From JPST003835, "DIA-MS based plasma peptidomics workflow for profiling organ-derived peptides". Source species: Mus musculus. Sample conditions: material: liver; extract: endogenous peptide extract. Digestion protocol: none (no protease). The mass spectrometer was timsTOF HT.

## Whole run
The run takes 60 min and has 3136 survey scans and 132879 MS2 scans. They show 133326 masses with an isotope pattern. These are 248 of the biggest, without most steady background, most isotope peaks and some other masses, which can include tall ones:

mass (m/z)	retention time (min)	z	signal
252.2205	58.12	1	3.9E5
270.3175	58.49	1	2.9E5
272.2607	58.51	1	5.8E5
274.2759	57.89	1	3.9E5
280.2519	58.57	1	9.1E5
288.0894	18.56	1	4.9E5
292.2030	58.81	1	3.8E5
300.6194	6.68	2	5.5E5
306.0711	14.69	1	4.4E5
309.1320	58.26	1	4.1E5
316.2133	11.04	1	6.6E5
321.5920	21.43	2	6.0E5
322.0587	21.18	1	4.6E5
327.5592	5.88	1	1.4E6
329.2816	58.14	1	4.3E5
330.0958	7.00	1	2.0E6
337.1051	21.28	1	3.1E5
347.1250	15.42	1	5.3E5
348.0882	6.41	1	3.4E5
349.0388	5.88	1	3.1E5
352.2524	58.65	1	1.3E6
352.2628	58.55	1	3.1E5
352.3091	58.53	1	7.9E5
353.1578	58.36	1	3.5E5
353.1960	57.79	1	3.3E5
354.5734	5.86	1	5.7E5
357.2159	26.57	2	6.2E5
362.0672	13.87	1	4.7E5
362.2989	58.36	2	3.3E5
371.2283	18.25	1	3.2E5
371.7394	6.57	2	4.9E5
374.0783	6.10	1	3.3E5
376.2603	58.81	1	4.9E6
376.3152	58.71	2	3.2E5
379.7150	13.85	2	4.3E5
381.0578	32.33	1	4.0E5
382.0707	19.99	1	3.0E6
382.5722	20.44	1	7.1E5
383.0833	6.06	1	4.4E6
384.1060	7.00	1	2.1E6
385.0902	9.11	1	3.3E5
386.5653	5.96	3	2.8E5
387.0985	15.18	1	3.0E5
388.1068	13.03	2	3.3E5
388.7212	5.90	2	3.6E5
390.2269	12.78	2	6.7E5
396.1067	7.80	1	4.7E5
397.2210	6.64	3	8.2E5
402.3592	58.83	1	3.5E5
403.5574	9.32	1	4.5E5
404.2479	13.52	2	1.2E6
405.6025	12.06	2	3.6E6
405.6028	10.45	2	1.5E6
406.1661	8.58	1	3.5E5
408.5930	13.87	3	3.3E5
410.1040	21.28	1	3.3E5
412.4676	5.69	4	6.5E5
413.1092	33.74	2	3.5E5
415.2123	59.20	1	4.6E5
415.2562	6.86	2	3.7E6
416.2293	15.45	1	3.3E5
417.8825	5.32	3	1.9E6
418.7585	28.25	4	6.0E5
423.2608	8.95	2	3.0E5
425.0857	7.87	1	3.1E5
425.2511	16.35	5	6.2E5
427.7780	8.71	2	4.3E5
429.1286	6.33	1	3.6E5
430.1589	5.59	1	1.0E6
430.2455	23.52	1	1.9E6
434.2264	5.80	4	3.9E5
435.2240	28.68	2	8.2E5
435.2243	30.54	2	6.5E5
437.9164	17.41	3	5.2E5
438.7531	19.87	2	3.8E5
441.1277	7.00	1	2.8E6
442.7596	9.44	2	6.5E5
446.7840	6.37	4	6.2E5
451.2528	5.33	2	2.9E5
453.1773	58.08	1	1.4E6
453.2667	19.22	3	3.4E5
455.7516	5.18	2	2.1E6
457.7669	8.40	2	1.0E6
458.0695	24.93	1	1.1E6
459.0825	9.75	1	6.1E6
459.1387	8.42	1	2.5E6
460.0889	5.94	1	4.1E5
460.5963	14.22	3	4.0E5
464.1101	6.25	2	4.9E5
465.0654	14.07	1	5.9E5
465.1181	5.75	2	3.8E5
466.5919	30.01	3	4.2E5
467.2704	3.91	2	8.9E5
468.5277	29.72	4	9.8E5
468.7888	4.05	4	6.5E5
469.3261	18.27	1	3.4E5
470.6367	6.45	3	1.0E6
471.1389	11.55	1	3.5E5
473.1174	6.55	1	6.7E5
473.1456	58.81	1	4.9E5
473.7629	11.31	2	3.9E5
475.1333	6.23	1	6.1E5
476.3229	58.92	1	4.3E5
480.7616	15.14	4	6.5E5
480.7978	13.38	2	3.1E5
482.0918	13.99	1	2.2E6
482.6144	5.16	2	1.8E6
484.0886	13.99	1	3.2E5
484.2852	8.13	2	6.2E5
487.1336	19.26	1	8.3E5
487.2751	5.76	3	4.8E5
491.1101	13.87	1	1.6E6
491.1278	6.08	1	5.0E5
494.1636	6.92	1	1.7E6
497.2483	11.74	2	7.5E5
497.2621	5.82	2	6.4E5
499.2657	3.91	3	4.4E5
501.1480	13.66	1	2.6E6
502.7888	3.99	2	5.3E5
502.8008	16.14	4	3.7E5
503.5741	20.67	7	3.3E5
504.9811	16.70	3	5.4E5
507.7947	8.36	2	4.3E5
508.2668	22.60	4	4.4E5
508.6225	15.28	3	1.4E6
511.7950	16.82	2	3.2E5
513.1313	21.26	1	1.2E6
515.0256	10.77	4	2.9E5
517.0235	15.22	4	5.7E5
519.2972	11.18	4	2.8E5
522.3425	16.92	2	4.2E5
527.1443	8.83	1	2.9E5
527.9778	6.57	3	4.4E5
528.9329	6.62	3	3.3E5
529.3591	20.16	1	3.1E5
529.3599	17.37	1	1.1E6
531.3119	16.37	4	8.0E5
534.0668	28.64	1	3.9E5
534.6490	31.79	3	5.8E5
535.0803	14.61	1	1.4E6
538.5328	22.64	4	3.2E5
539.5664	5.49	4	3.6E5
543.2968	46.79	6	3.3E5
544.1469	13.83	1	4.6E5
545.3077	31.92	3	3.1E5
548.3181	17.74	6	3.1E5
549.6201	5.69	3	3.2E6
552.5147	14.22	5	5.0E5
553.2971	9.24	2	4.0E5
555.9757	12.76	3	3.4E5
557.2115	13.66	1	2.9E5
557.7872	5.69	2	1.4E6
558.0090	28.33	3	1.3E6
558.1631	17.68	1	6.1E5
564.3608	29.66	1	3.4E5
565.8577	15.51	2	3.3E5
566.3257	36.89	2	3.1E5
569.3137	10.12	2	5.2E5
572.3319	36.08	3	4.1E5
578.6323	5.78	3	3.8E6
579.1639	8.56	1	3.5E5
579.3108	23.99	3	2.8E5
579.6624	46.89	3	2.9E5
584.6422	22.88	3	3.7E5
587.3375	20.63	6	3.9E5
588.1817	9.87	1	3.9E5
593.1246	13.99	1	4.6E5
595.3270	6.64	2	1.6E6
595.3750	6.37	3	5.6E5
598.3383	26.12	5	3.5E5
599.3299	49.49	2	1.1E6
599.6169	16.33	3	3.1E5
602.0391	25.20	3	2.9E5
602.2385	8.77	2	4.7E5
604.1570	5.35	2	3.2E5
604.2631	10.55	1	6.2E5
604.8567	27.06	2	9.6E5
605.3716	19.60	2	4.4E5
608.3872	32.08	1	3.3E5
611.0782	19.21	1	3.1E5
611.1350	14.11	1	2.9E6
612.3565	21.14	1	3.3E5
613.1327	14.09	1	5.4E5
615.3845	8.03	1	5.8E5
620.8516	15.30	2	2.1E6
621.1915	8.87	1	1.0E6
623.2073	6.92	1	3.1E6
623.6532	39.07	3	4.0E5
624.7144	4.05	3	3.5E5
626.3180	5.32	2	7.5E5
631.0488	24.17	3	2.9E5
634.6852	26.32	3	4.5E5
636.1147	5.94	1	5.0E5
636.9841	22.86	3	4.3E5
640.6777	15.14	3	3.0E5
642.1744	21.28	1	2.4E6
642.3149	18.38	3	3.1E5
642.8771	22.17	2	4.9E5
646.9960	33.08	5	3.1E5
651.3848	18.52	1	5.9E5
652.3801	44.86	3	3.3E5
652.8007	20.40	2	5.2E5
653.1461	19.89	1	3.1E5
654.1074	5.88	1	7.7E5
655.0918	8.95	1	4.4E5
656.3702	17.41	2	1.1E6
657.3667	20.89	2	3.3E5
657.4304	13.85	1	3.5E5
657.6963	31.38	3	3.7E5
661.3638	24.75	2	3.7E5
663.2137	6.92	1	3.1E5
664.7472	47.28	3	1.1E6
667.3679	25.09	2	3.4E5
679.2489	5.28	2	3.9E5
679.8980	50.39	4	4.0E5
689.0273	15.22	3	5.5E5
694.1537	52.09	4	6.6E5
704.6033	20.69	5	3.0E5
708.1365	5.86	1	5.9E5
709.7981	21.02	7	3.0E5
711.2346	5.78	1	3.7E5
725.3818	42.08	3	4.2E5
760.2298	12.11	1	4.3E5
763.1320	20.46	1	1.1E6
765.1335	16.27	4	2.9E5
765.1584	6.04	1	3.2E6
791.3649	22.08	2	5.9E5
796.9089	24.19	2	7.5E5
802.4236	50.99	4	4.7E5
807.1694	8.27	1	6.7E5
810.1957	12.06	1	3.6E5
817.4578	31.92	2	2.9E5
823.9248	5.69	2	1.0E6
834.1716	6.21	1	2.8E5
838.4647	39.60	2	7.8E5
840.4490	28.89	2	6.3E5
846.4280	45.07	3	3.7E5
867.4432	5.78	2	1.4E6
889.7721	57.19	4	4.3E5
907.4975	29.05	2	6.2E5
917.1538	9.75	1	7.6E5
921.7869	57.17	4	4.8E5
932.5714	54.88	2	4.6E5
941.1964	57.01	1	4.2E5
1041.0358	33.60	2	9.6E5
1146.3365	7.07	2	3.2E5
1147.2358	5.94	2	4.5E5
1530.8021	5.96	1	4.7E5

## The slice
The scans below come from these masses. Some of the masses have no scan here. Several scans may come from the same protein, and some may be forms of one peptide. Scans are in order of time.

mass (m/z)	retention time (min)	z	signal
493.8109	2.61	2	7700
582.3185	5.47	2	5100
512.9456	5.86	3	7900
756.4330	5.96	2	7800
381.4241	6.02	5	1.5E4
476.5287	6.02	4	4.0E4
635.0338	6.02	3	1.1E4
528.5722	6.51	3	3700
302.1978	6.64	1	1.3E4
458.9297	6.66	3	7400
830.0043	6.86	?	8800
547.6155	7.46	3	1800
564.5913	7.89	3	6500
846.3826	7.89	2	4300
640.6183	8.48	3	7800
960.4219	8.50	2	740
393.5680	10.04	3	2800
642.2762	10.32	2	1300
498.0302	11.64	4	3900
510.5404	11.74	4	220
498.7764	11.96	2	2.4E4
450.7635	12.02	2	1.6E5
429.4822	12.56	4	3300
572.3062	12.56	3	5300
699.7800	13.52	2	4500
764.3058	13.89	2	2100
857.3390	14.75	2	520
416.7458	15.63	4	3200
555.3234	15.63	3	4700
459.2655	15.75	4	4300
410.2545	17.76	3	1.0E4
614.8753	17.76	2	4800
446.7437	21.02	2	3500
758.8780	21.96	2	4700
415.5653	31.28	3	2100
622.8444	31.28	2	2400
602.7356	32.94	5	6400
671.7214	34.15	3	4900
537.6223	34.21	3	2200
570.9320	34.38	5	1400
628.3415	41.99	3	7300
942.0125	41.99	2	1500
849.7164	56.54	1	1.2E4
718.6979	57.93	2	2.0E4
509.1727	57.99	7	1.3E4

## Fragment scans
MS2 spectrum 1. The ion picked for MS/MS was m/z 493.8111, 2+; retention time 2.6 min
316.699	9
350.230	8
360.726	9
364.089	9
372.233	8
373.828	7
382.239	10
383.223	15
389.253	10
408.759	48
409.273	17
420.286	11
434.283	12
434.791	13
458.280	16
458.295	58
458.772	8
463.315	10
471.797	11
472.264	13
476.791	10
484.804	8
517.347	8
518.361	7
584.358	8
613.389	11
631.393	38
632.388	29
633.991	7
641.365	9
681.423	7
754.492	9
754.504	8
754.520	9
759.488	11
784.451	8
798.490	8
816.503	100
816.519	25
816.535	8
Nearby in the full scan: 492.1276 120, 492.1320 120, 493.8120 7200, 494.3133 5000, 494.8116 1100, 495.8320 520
Matched peaks:
* 816.503 = y7
* 458.295 = y8 2+
* 408.759 = y7 2+
* 631.393 = y5
* 434.283 = b8 2+
* 759.488 = y6
* 389.253 = y3
* 484.804 = precursor-H2O 2+
* 517.347 = y4
Plausible peptides:
- AVGKNKRLT | 99%
Protein: Small ribosomal subunit protein eS1 (Rps3a, P97351)

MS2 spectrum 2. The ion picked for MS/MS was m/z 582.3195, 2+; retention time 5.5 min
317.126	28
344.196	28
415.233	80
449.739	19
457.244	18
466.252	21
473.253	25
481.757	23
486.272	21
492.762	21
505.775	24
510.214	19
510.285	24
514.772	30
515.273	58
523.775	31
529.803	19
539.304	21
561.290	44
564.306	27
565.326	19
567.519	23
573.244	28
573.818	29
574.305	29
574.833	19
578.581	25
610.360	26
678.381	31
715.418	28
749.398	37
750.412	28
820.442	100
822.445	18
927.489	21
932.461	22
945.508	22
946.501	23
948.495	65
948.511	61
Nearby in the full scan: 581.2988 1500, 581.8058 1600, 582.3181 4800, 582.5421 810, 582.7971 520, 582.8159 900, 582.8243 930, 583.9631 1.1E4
Matched peaks:
* 820.442 = y8
* 415.233 = b4
* 948.495 = y9
* 515.273 = b10-NH3 2+
* 749.398 = y7
* 523.775 = b10 2+
* 514.772 = b10-H2O 2+
* 344.196 = b3
* 715.418 = b7
* 473.253 = b9 2+
* 945.508 = b9
* 486.272 = b5
* 927.489 = b9-H2O
* 529.803 = y10-H2O 2+
Plausible peptides:
- SKQAAKTETTV | 99%
Protein: Ras association domain-containing protein 6 (Rassf6, Q80UQ2)

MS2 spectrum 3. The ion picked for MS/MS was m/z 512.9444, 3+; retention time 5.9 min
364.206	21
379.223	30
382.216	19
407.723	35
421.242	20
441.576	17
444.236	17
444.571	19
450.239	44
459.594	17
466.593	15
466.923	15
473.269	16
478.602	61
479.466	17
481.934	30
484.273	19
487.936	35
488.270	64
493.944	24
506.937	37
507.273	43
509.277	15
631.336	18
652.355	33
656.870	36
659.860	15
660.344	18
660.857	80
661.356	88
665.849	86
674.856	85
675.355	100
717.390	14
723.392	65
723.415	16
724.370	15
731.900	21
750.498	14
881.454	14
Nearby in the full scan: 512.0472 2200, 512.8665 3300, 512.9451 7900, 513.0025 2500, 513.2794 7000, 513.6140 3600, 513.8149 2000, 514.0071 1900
Matched peaks:
* 675.355 = b12 2+ isotope
* 665.849 = b12-H2O 2+
* 674.856 = b12 2+
* 723.392 = y7
* 507.273 = precursor-NH3 3+
* 506.937 = precursor-H2O 3+
* 656.870 = y12 2+
* 407.723 = b7 2+
* 631.336 = b11 2+
* 881.454 = y9
Plausible peptides:
- SHRKFSAPRHGSLG | 90%
Protein: Large ribosomal subunit protein uL3 (Rpl3, P27659)

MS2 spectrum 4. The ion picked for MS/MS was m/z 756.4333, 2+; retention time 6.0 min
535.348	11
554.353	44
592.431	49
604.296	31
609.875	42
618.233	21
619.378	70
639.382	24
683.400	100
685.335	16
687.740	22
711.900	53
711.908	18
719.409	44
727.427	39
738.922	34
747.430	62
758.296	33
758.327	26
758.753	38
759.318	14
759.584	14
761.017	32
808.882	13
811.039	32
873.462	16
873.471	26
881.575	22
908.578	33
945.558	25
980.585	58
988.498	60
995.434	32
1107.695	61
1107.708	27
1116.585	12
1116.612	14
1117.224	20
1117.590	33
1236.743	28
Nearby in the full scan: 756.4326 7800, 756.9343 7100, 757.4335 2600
Matched peaks:
* 683.400 = b12 2+
* 747.430 = precursor-H2O 2+
* 1107.695 = b10
* 988.498 = y9
* 554.353 = b10 2+
* 719.409 = y13-NH3 2+
* 609.875 = b11-H2O 2+
* 908.578 = b8
* 604.296 = y6
* 1236.743 = b11
* 873.471 = y8
* 639.382 = b6
* 711.908 = b13 2+
* 1116.612 = y10
Plausible peptides:
- GPLKKDRIAKEEGA | 99%
Protein: Large ribosomal subunit protein uL3 (Rpl3, P27659)

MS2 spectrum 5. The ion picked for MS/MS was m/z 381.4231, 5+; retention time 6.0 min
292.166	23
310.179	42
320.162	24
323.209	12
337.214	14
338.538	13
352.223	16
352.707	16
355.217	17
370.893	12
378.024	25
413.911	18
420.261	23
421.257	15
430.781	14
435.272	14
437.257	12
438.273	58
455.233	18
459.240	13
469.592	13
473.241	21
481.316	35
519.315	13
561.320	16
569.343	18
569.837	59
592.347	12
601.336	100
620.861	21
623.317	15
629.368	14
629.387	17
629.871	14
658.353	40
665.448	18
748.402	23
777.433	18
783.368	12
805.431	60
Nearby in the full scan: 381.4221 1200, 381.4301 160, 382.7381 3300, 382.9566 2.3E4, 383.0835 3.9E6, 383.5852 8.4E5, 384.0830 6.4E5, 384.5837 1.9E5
Matched peaks:
* 601.336 = y4
* 805.431 = y6
* 569.837 = b11-NH3 2+
* 438.273 = y3
* 310.179 = y2
* 481.316 = b4-NH3
* 378.024 = precursor-NH3 5+
* 292.166 = y2-H2O
* 420.261 = y3-H2O
* 748.402 = y5
* 455.233 = internal YKY
* 665.448 = b6-H2O
* 569.343 = b11-H2O 2+
* 592.347 = y15 3+
Plausible peptides:
- QKKLGKKTGEGFYKYK | 90%
Protein: Hydroxyacyl-coenzyme A dehydrogenase, mitochondrial (Hadh, Q61425)

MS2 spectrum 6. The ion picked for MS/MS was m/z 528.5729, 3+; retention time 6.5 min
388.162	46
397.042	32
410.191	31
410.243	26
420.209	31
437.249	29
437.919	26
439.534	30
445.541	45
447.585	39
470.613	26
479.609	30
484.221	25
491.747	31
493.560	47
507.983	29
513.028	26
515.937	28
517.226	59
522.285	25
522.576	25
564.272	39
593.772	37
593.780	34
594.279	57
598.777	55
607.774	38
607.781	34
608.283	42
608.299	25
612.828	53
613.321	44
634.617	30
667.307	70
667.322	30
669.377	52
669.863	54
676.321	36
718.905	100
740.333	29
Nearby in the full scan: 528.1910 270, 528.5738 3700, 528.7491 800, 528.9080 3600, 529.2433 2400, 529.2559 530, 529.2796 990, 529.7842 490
Matched peaks:
* 667.307 = y12 2+
* 598.777 = y11 2+
* 388.162 = b3
* 607.774 = b11 2+
* 522.576 = precursor-H2O 3+
Plausible peptides:
- YSHSGFGQGRHYTS | 60%
- none of these | 40%
Protein: Protein FAM98A (Fam98a, Q3TJZ6), if the peptide is right

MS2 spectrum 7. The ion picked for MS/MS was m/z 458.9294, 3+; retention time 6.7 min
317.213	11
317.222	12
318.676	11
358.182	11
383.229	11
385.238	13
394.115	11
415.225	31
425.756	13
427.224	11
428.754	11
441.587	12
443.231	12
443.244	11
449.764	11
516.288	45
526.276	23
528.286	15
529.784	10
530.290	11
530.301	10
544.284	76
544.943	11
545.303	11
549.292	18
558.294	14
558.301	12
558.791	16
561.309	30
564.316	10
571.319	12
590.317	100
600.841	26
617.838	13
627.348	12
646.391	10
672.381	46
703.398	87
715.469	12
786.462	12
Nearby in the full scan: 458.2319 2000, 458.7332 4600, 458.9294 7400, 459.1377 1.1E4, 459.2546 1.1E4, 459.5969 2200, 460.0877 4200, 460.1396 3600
Matched peaks:
* 590.317 = y6
* 703.398 = y7
* 544.284 = b5
* 672.381 = b6
* 516.288 = a5
* 526.276 = b5-H2O
* 549.292 = b11-H2O 2+
* 558.791 = b11 2+ isotope
* 558.294 = b11 2+
* 443.231 = b4
* 317.222 = y3
* 530.290 = b10 2+ isotope
* 428.754 = b8 2+
* 529.784 = b10 2+
Plausible peptides:
- RTQGTKIASDGLK | 99%
Protein: Small ribosomal subunit protein eS1 (Rps3a, P97351)

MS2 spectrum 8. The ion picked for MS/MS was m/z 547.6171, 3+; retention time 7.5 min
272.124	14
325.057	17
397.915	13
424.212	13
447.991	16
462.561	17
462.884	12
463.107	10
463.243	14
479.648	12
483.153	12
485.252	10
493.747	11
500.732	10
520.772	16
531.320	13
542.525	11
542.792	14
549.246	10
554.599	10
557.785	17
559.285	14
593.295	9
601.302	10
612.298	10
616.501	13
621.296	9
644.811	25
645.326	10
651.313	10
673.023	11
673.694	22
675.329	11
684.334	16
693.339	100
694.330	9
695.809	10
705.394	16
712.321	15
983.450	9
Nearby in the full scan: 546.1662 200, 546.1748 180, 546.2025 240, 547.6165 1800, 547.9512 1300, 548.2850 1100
Matched peaks:
* 693.339 = y12 2+
* 644.811 = y11 2+
* 557.785 = y9 2+
* 462.561 = y12 3+
* 684.334 = y12-H2O 2+
* 272.124 = internal PSS
* 531.320 = y4
* 675.329 = b13-NH3 2+
* 601.302 = y10 2+
* 500.732 = y8-NH3 2+
Plausible peptides:
- AALPSSPQDQDKKQQ | 90%
Protein: Transmembrane 6 superfamily member 2 (Tm6sf2, Q8R1J1)

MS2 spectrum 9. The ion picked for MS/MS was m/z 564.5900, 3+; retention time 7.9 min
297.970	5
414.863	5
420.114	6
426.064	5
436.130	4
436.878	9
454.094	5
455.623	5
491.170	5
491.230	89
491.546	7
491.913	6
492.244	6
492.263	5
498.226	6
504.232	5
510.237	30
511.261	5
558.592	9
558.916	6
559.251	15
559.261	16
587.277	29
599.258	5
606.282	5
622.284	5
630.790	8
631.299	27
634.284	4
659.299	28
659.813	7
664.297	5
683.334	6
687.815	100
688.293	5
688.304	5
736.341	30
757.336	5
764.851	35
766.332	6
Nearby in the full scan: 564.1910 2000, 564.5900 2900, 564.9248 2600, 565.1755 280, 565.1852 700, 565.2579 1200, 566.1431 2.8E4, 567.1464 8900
Matched peaks:
* 687.815 = y15 2+
* 491.230 = y16 3+
* 764.851 = y17 2+
* 510.237 = y17 3+
* 736.341 = y16 2+
* 587.277 = y12 2+
* 659.299 = y14 2+
* 558.592 = precursor-H2O 3+
* 630.790 = y13 2+
* 558.916 = precursor-NH3 3+
* 622.284 = y13-NH3 2+
* 634.284 = b15 2+
Plausible peptides:
- YGPGGSGGSGGYGGRSRY | 90%
Protein: Heterogeneous nuclear ribonucleoproteins A2/B1 (Hnrnpa2b1, O88569)

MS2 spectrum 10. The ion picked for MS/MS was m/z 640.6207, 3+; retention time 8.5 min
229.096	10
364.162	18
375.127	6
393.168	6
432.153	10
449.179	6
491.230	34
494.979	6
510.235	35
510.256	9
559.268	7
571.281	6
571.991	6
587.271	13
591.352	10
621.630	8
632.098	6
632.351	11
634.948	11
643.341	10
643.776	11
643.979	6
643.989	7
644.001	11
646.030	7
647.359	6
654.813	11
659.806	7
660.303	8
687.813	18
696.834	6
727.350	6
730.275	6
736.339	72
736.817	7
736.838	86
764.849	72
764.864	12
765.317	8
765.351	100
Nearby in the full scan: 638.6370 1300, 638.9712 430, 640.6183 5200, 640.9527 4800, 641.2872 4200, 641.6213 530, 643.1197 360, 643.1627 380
Compared with scan 9, this peptide measures about 228.09 Da heavier. Recurring here: that scan's y12 2+, y15 2+, y16 2+ and y17 2+.
Matched peaks:
* 765.351 = y17 2+ isotope
* 736.838 = y16 2+ isotope
* 764.849 = y17 2+
* 736.339 = y16 2+
* 687.813 = y15 2+
* 587.271 = y12 2+
* 634.948 = precursor-NH3 3+
* 432.153 = b5-NH3
* 229.096 = b3
* 449.179 = b5
* 730.275 = b9-NH3
* 375.127 = b4-NH3
Plausible peptides:
- GGNYGPGGSGGSGGYGGRSRY | 90%
Protein: Heterogeneous nuclear ribonucleoproteins A2/B1 (Hnrnpa2b1, O88569)

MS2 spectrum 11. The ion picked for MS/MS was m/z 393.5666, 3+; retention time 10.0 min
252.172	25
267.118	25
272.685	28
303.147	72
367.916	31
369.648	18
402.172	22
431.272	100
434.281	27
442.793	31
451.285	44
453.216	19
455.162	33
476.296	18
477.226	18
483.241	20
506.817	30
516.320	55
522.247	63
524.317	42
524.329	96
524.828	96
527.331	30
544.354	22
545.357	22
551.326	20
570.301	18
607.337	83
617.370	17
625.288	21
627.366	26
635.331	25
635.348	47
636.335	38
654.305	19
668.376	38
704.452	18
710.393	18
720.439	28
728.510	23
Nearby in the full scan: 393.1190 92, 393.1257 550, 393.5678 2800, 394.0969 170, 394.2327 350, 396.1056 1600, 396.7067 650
Matched peaks:
* 431.272 = y3
* 524.828 = y8 2+ isotope
* 524.329 = y8 2+
* 607.337 = a5
* 522.247 = b4
* 442.793 = y7 2+
* 527.331 = y4-NH3
* 272.685 = y4 2+
* 434.281 = y7-NH3 2+
* 267.118 = a2
* 635.331 = b5
* 544.354 = y4
Plausible peptides:
- MYRALLKQR | 99%
Protein: Mitochondrial Rho GTPase 1 (Rhot1, Q8BG51)

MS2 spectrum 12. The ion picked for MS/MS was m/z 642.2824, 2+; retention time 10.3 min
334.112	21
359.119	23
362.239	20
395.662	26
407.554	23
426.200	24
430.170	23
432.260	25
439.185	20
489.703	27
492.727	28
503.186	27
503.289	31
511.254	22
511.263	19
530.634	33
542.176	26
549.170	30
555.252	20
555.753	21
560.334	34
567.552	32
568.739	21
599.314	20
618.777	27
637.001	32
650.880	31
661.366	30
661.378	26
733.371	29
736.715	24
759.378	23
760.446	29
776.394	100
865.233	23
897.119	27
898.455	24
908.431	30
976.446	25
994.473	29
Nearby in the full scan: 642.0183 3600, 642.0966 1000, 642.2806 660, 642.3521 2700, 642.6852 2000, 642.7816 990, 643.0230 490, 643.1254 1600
Matched peaks:
* 776.394 = y8
* 661.366 = y7
* 994.473 = y10
* 976.446 = y10-H2O
* 432.260 = y4
* 359.119 = b4-H2O
* 759.378 = y8-NH3
* 555.753 = y11 2+ isotope
* 555.252 = y11 2+
Plausible peptides:
- SSDSMDTGAGSIR | 99%
Protein: ATPase inhibitor, mitochondrial (Atp5if1, O35143)

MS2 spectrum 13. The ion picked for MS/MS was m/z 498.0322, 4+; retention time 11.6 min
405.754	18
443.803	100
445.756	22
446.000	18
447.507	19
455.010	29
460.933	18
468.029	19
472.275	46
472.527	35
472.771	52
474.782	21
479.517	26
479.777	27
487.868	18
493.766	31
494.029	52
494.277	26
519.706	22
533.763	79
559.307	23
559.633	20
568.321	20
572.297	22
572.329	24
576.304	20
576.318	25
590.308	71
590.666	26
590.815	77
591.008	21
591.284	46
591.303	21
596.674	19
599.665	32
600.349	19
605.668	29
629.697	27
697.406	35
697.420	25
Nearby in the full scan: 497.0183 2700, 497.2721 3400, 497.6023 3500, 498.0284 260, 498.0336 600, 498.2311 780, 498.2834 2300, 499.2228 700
Matched peaks:
* 533.763 = b9 2+
* 590.815 = b10 2+ isotope
* 590.308 = b10 2+
* 697.406 = y6
* 493.766 = precursor-NH3 4+
* 605.668 = b15 3+
* 405.754 = y7 2+
Plausible peptides:
- ARNSFRYNGLIHRKTVG | 90%
Protein: Large ribosomal subunit protein eL28 (Rpl28, P41105)

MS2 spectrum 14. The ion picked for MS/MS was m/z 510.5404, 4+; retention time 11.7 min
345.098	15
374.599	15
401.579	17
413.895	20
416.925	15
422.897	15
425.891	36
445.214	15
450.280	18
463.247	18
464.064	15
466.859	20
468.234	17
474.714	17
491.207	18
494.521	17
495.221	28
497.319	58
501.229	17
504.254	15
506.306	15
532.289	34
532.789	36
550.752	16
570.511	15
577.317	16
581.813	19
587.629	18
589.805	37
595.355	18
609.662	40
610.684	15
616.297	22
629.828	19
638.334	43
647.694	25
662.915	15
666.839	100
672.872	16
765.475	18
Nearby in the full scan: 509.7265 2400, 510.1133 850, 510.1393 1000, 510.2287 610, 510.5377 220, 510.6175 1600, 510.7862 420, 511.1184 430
Matched peaks:
* 666.839 = y12 2+
* 497.319 = b4
* 638.334 = y11 2+
* 609.662 = y16 3+
* 589.805 = y10 2+
* 425.891 = y11 3+
* 532.789 = y9 2+ isotope
* 532.289 = y9 2+
* 629.828 = y11-NH3 2+
Plausible peptides:
- VIRQPLGPDGSQGFKQRR | 90%
Protein: SUZ RNA-binding domain-containing (Szrd1, Q6NXN1)

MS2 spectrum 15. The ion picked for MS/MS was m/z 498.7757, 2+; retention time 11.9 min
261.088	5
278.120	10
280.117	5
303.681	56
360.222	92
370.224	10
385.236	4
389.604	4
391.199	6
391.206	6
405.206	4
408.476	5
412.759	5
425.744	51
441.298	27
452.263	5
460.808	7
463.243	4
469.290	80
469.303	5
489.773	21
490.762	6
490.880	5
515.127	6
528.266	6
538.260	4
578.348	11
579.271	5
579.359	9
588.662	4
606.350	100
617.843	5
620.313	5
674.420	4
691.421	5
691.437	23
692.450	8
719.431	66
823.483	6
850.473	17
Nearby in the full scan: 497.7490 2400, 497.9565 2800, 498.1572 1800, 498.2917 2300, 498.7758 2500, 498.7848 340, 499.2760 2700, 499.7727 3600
Matched peaks:
* 606.350 = b6
* 360.222 = b7 2+
* 469.290 = b5
* 719.431 = b7
* 303.681 = b6 2+
* 425.744 = b8 2+
* 441.298 = a5
* 691.437 = a7
* 489.773 = precursor-H2O 2+
* 850.473 = b8
* 370.224 = b4
* 278.120 = y2
* 391.199 = y3
* 528.266 = y4
* 452.263 = b5-NH3
* 261.088 = y2-NH3
Plausible peptides:
- RAAAVHLMQ | 99%
Protein: Tetratricopeptide repeat protein 38 (Ttc38, A3KMP2)

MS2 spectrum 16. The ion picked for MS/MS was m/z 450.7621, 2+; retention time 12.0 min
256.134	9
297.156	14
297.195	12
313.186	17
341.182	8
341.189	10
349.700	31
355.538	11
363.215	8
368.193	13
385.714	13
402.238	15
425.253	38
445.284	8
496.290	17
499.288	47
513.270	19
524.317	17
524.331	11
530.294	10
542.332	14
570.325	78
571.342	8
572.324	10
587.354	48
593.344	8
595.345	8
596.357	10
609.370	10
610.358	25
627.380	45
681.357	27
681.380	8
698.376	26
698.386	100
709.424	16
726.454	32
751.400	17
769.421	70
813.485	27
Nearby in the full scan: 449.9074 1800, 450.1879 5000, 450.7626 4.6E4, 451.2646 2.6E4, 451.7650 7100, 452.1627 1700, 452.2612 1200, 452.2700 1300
Matched peaks:
* 698.386 = b7
* 570.325 = b6
* 769.421 = b8
* 499.288 = b5
* 627.380 = y6
* 425.253 = internal KPAQ
* 726.454 = y7
* 349.700 = b7 2+
* 813.485 = y8
* 681.357 = b7-NH3
* 610.358 = y6-NH3
* 751.400 = b8-H2O
* 313.186 = y3-H2O
* 709.424 = y7-NH3
* 402.238 = b4
* 542.332 = a6
* 297.156 = internal PAQ
* 368.193 = internal PAQA
* 297.195 = internal KPA
* 256.134 = b3-H2O
* 341.182 = b7-NH3 2+
Plausible peptides:
- SSVKPAQAL | 99%
Protein: Retinol dehydrogenase 7 (Rdh7, O88451)

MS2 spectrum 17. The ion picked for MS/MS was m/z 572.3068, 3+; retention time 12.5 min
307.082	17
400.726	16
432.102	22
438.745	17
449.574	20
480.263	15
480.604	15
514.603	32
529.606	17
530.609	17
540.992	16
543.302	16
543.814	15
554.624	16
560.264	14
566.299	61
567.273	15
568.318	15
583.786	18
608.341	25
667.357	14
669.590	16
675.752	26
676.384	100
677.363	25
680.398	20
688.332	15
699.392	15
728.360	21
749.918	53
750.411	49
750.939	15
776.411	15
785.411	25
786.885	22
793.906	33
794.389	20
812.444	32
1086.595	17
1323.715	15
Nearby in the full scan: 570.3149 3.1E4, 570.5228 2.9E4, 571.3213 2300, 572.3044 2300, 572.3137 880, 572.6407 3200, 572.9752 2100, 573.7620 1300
Matched peaks:
* 676.384 = y10 2+
* 566.299 = precursor-H2O 3+
* 749.918 = y11 2+
* 728.360 = b11 2+
* 680.398 = y5
* 1086.595 = y8
* 543.814 = y8 2+
Plausible peptides:
- SEFHKKFMEKYIK | 90%
Protein: Spliceosome-associated protein CWC15 homolog (Cwc15, Q9JHS9)

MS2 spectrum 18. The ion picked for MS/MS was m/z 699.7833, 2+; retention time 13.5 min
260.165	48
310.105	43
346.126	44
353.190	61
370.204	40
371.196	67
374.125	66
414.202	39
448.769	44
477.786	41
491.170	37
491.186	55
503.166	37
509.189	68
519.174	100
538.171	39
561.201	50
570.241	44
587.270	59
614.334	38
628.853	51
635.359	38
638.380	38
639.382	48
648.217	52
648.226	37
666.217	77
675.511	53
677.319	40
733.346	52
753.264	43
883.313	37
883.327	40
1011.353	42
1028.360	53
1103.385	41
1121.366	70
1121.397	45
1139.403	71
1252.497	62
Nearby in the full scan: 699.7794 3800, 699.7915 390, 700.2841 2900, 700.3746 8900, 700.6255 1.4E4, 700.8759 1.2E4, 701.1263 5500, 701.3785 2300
Matched peaks:
* 519.174 = b4-H2O
* 666.217 = b5
* 1139.403 = b9
* 509.189 = internal YESE
* 371.196 = y3-NH3
* 374.125 = b3
* 1252.497 = b10
* 648.217 = b5-H2O
* 733.346 = y6
* 260.165 = y2
* 1121.397 = b9-H2O
* 346.126 = a3
* 753.264 = b6
* 1011.353 = b8
Plausible peptides:
- EEDYESEEQLQ | 99%
Protein: Ubiquinone biosynthesis protein COQ9, mitochondrial (Coq9, Q8K1Z0)

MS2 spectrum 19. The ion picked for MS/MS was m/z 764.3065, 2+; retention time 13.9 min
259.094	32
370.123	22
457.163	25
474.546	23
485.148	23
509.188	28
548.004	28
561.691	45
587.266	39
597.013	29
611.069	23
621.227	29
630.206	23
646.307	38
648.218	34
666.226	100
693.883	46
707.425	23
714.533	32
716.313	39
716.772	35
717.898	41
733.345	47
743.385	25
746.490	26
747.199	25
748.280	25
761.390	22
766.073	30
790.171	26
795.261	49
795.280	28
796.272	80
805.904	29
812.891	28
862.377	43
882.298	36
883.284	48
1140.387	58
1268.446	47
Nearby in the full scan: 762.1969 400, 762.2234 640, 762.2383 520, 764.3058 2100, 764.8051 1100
Compared with scan 18, this peptide measures about 129.05 Da heavier. The peaks in common include scan 18's y6. Moved by the same mass: scan 18's b5 to 795.261 (b6 here), b6 to 882.298 (b7 here), b8 to 1140.387 (b9 here), b9 to 1268.446 (b10 here).
Matched peaks:
* 666.226 = b5
* 1140.387 = b9
* 795.261 = b6
* 1268.446 = b10
* 733.345 = y6
* 862.377 = y7
* 716.313 = y6-NH3
* 646.307 = y5
* 882.298 = b7
* 648.218 = b5-H2O
* 259.094 = b2
* 509.188 = internal YESE
* 485.148 = b4-H2O
* 370.123 = b3-H2O
Plausible peptides:
- EEEDYESEEQLQ | 99%
Protein: Ubiquinone biosynthesis protein COQ9, mitochondrial (Coq9, Q8K1Z0)

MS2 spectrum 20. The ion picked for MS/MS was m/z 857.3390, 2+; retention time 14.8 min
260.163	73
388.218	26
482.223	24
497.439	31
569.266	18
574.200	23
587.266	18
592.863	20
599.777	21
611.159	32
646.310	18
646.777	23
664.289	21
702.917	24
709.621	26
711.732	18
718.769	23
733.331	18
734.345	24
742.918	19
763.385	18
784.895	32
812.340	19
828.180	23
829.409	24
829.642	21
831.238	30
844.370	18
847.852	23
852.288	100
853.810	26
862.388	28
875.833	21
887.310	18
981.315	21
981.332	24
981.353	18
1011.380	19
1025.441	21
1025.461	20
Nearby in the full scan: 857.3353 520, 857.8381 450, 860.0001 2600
Relative to scan 19, the neutral mass is about 186.07 Da heavier. Shared peaks include scan 19's y5, y6 and y7. Shifted by that mass: that scan's b5 to 852.288 (b7 here), b6 to 981.332 (b8 here).
Matched peaks:
* 852.288 = b7
* 260.163 = y2
* 862.388 = y7
* 388.218 = y3
* 981.332 = b8
* 574.200 = b5
* 1025.441 = y8
* 844.370 = y7-H2O
* 646.310 = y5
* 733.331 = y6
Plausible peptides:
- GEEEEDYESEEQLQ | 99%
Protein: Ubiquinone biosynthesis protein COQ9, mitochondrial (Coq9, Q8K1Z0)

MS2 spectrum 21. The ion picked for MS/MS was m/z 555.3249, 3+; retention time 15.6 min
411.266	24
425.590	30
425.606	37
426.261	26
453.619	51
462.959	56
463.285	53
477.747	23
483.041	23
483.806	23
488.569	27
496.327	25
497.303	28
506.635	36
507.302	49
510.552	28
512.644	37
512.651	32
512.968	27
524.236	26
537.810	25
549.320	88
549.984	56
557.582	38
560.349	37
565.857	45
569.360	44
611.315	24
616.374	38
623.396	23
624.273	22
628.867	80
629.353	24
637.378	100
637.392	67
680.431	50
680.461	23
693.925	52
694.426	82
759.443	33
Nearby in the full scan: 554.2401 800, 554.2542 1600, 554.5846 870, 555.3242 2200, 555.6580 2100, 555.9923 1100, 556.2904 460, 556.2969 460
Compared with scan 15, the neutral mass is about 667.42 Da heavier. Shifted by that mass, divided by the ion's charge: that scan's b6 2+ to 637.378 (b11 2+ here), b7 2+ to 693.925 (b12 2+ here), b8 2+ to 759.443 (b13 2+ here).
Matched peaks:
* 637.378 = b11 2+
* 549.320 = precursor-H2O 3+
* 694.426 = b12 2+ isotope
* 628.867 = b11-NH3 2+
* 693.925 = b12 2+
* 560.349 = b10-NH3 2+
* 759.443 = b13 2+
* 483.806 = b8 2+
Plausible peptides:
- ERLIRRAAAVHLMQ | 90%
Protein: Tetratricopeptide repeat protein 38 (Ttc38, A3KMP2)

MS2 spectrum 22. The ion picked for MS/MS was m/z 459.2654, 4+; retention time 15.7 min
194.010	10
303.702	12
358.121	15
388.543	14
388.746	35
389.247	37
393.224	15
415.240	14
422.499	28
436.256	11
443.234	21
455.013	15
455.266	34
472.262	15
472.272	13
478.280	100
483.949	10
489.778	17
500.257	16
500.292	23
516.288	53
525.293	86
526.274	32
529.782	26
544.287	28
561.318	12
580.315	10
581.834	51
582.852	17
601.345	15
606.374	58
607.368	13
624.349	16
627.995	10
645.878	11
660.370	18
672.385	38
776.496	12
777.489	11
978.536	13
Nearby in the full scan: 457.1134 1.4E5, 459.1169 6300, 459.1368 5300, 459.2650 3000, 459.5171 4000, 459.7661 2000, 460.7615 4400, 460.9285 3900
Relative to scan 7, the neutral mass is about 459.27 Da heavier. The peaks in common include that scan's b4, b5, b6 and b10 2+.
Matched peaks:
* 478.280 = y4
* 525.293 = y10 2+
* 606.374 = y5
* 516.288 = y10-H2O 2+
* 581.834 = y11 2+
* 672.385 = b6
* 388.746 = y7 2+
* 526.274 = b5-H2O
* 544.287 = b5
* 529.782 = b10 2+
* 443.234 = b4
* 489.778 = y9 2+
* 455.013 = precursor-NH3 4+
* 415.240 = a4
* 472.272 = b9 2+
* 978.536 = y9
* 645.878 = y12 2+
Plausible peptides:
- RTQGTKIASDGLKGRVF | 99%
Protein: Small ribosomal subunit protein eS1 (Rps3a, P97351)

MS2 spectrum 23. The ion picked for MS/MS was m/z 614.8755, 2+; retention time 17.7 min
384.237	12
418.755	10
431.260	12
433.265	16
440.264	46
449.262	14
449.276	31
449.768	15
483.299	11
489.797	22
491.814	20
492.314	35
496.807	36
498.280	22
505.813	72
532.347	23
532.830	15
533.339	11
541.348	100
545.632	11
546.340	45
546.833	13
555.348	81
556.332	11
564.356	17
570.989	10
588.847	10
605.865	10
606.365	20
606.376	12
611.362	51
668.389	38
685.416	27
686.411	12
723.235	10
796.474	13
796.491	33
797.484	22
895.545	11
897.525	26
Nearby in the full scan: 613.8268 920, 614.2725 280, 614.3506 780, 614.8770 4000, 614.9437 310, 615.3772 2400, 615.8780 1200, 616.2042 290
Matched peaks:
* 555.348 = b10 2+
* 505.813 = b9 2+
* 611.362 = b5
* 440.264 = b8-H2O 2+
* 546.340 = b10-H2O 2+
* 668.389 = b6
* 496.807 = b9-H2O 2+
* 897.525 = b8
* 498.280 = b4
* 606.365 = precursor-NH3 2+
* 433.265 = y4
* 449.768 = b8 2+ isotope
* 449.262 = b8 2+
* 796.474 = b7
* 546.833 = b10-NH3 2+
* 384.237 = b3
* 605.865 = precursor-H2O 2+
Plausible peptides:
- NIRNIGKTLVT | 99%
Protein: Small ribosomal subunit protein eS1 (Rps3a, P97351)

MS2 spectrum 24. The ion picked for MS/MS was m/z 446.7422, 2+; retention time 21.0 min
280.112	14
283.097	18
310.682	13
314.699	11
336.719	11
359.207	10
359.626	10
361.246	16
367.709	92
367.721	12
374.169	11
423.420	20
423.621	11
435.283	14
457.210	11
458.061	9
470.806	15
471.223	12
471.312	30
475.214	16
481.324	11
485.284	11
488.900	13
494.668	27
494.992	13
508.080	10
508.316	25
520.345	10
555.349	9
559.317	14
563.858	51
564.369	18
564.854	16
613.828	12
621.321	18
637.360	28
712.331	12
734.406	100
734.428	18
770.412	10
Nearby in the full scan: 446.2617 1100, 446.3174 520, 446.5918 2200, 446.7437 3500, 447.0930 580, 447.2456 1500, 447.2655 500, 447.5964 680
Matched peaks:
* 734.406 = y6
* 367.709 = y6 2+
* 637.360 = y5
* 508.316 = y4
* 361.246 = y3
Plausible peptides:
- ASPEFTKL | 90%
Protein: Protein FAM98A (Fam98a, Q3TJZ6)

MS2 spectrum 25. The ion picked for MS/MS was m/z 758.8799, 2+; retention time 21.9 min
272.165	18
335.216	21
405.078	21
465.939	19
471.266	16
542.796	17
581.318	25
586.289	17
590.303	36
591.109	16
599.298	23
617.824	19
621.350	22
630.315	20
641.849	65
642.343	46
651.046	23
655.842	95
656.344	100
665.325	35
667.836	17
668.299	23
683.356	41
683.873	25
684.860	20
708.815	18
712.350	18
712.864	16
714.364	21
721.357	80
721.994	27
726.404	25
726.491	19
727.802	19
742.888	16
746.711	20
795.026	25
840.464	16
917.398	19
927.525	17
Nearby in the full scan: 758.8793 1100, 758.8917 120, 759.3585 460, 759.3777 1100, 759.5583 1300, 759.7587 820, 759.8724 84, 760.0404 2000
Matched peaks:
* 656.344 = b13 2+ isotope
* 655.842 = b13 2+
* 721.357 = y8
* 590.303 = b12-H2O 2+
* 668.299 = b6
* 599.298 = b12 2+
* 712.350 = b14-H2O 2+
* 542.796 = y11-H2O 2+
Plausible peptides:
- (+42.01)-ADEGPRKGSVSALMG | 90%
Protein: Cullin-4A (Cul4a, Q3TCH7)

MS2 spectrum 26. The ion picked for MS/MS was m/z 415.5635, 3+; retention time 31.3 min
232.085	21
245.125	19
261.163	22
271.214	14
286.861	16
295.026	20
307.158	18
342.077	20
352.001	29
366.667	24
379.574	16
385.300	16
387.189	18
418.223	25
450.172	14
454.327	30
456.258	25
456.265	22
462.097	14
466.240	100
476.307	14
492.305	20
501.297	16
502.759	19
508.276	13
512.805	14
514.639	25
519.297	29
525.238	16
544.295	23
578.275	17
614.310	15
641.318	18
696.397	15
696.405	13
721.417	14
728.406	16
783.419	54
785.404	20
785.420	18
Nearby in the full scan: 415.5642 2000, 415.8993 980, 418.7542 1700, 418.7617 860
Matched peaks:
* 466.240 = y4
* 783.419 = y7
* 519.297 = b5
* 456.258 = y8 2+
* 245.125 = y2-NH3
* 307.158 = y5 2+
* 512.805 = y9 2+
Plausible peptides:
- GYIKGIFGFRS | 99%
Protein: Signal recognition particle subunit SRP68 (Srp68, Q8BMA6)

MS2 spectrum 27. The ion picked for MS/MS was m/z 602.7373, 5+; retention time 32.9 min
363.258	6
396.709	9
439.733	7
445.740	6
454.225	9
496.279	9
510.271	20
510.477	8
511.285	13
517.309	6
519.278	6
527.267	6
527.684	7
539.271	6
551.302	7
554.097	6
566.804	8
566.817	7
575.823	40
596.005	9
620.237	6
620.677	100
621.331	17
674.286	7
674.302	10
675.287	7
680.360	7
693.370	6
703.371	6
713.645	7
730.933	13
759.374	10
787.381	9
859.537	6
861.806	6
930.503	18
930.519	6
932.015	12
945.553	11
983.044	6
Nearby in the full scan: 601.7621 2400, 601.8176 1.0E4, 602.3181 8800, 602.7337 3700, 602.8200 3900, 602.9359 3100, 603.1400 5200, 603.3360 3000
Matched peaks: -
Plausible peptides: no peptide assigned

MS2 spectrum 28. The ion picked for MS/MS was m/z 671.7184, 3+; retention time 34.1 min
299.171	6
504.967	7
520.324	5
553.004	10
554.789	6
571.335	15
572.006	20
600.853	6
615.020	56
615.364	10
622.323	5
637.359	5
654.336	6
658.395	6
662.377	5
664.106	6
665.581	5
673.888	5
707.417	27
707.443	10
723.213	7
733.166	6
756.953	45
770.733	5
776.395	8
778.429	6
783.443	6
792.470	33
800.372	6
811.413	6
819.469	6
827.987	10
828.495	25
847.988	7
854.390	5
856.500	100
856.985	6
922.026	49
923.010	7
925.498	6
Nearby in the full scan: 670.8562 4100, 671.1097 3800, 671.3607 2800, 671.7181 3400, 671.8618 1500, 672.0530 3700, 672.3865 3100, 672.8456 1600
Matched peaks:
* 856.500 = y16 2+
* 922.026 = y17 2+
* 756.953 = y13 2+
* 792.470 = y14 2+
* 707.417 = y12 2+
* 571.335 = y16 3+
* 827.987 = y15 2+
* 847.988 = y16-NH3 2+
* 819.469 = y15-NH3 2+
* 299.171 = internal GAAV
Plausible peptides:
- GLMGAAVTLKNLTGLNQRR | 90%
Protein: Ubiquinone biosynthesis protein COQ9, mitochondrial (Coq9, Q8K1Z0)

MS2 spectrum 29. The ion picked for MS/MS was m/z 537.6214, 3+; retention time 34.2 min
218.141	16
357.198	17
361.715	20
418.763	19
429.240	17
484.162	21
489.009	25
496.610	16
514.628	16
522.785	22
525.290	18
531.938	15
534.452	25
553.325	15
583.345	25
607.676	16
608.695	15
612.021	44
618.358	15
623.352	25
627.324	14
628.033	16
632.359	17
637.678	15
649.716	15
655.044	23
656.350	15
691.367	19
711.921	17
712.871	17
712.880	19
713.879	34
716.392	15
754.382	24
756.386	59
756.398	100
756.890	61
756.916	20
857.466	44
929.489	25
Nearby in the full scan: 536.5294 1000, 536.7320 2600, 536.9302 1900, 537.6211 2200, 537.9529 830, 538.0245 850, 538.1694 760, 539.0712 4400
Matched peaks:
* 756.398 = y13 2+
* 857.466 = b8
* 623.352 = y5
* 754.382 = y6
* 712.880 = y12 2+
* 429.240 = b8 2+
* 531.938 = precursor-NH3 3+
Plausible peptides:
- VSNSVKEIMAEIYK | 90%
Protein: Cathepsin B (Ctsb, P10605)

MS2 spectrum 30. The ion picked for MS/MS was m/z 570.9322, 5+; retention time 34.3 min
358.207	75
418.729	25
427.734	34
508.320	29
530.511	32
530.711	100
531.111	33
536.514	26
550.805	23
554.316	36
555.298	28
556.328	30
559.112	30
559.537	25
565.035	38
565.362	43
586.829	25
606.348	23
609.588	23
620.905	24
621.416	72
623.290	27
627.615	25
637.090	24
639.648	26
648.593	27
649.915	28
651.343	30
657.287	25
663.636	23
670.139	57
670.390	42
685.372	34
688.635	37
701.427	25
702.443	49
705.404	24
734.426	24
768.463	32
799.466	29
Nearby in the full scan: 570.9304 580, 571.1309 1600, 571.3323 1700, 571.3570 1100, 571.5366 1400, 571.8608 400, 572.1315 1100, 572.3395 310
Matched peaks:
* 702.443 = y12 2+
* 554.316 = b4
* 427.734 = b7 2+
* 418.729 = b7-H2O 2+
* 620.905 = y11 2+
* 550.805 = b9 2+
Plausible peptides:
- RFIHGKDVFEAFYKKDLAKRLLVG | 60%
- none of these | 40%
Protein: Cullin-4A (Cul4a, Q3TCH7), if the peptide is right

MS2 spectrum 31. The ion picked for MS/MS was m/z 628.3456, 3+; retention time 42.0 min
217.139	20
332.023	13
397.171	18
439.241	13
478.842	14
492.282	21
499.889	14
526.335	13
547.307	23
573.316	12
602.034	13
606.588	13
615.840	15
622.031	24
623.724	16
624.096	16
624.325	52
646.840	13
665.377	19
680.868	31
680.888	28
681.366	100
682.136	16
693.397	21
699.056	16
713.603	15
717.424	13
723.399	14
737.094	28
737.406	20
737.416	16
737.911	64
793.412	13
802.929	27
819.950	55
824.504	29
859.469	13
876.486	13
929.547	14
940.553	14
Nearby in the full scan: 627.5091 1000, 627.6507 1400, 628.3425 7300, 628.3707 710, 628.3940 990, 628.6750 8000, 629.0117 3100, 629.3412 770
Matched peaks:
* 819.950 = y14 2+
* 802.929 = b14 2+
* 217.139 = a2
* 859.469 = b15 2+
* 876.486 = y15 2+
* 646.840 = b11 2+
Plausible peptides:
- MLPLTEENKHVAQLLF | 90%
Protein: tRNA pseudouridine synthase Pus10 (Pus10, Q9D3U0)

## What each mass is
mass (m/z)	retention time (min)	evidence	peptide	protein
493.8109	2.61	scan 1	AVGKNKRLT	Rps3a
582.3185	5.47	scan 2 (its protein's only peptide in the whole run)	SKQAAKTETTV	Rassf6 (rests on one peptide)
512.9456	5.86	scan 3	SHRKFSAPRHGSLG	Rpl3
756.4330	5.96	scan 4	GPLKKDRIAKEEGA	Rpl3
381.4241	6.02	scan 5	QKKLGKKTGEGFYKYK	Hadh
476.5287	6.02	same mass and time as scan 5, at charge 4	QKKLGKKTGEGFYKYK	Hadh
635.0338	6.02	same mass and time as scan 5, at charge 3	QKKLGKKTGEGFYKYK	Hadh
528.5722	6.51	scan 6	YSHSGFGQGRHYTS (uncertain)	Fam98a, if the peptide is right
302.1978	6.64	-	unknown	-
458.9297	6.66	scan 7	RTQGTKIASDGLK	Rps3a
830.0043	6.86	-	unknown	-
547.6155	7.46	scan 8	AALPSSPQDQDKKQQ	Tm6sf2
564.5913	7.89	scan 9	YGPGGSGGSGGYGGRSRY	Hnrnpa2b1
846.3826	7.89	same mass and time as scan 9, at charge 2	YGPGGSGGSGGYGGRSRY	Hnrnpa2b1
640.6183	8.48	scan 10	GGNYGPGGSGGSGGYGGRSRY	Hnrnpa2b1
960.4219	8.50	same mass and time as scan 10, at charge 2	GGNYGPGGSGGSGGYGGRSRY	Hnrnpa2b1
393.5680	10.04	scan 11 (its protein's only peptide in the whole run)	MYRALLKQR	Rhot1 (rests on one peptide)
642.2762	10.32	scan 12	SSDSMDTGAGSIR	Atp5if1
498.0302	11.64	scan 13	ARNSFRYNGLIHRKTVG	Rpl28
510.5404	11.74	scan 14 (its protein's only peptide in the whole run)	VIRQPLGPDGSQGFKQRR	Szrd1 (rests on one peptide)
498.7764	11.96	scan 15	RAAAVHLMQ	Ttc38
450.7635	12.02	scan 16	SSVKPAQAL	Rdh7
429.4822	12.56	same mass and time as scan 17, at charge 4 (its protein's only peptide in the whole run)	SEFHKKFMEKYIK	Cwc15 (rests on one peptide)
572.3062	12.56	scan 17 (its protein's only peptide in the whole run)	SEFHKKFMEKYIK	Cwc15 (rests on one peptide)
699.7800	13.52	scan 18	EEDYESEEQLQ	Coq9
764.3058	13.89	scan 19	EEEDYESEEQLQ	Coq9
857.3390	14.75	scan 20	GEEEEDYESEEQLQ	Coq9
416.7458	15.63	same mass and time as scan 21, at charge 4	ERLIRRAAAVHLMQ	Ttc38
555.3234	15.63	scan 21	ERLIRRAAAVHLMQ	Ttc38
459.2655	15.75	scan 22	RTQGTKIASDGLKGRVF	Rps3a
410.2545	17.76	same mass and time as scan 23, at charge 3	NIRNIGKTLVT	Rps3a
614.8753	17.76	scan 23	NIRNIGKTLVT	Rps3a
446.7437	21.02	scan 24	ASPEFTKL	Fam98a
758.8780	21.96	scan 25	(+42.01)-ADEGPRKGSVSALMG	Cul4a
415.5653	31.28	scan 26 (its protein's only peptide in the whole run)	GYIKGIFGFRS	Srp68 (rests on one peptide)
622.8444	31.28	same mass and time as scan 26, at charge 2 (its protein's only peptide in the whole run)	GYIKGIFGFRS	Srp68 (rests on one peptide)
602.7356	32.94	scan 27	unknown	-
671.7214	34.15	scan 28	GLMGAAVTLKNLTGLNQRR	Coq9
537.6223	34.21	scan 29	VSNSVKEIMAEIYK	Ctsb
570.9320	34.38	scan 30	RFIHGKDVFEAFYKKDLAKRLLVG (uncertain)	Cul4a, if the peptide is right
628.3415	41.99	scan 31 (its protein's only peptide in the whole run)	MLPLTEENKHVAQLLF	Pus10 (rests on one peptide)
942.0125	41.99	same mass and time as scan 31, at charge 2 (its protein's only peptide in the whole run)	MLPLTEENKHVAQLLF	Pus10 (rests on one peptide)
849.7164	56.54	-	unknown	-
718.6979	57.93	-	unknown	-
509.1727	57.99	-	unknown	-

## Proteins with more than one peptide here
- Scans 1, 7, 22 and 23: 4 peptides of Small ribosomal subunit protein eS1 (Rps3a, P97351). These scans cover residues 2-10 and 40-67 of its 264 residues.
- Scans 3 and 4: 2 peptides of Large ribosomal subunit protein uL3 (Rpl3, P27659). These scans cover residues 2-15 and 390-403 of its 403 residues.
- Scans 9 and 10: 2 peptides of Heterogeneous nuclear ribonucleoproteins A2/B1 (Hnrnpa2b1, O88569). These scans cover residues 333-353 of its 353 residues.
- Scans 15 and 21: 2 peptides of Tetratricopeptide repeat protein 38 (Ttc38, A3KMP2). These scans cover residues 452-465 of its 465 residues.
- Scans 18, 19, 20 and 28: 4 peptides of Ubiquinone biosynthesis protein COQ9, mitochondrial (Coq9, Q8K1Z0). These scans cover residues 82-95 and 295-313 of its 313 residues.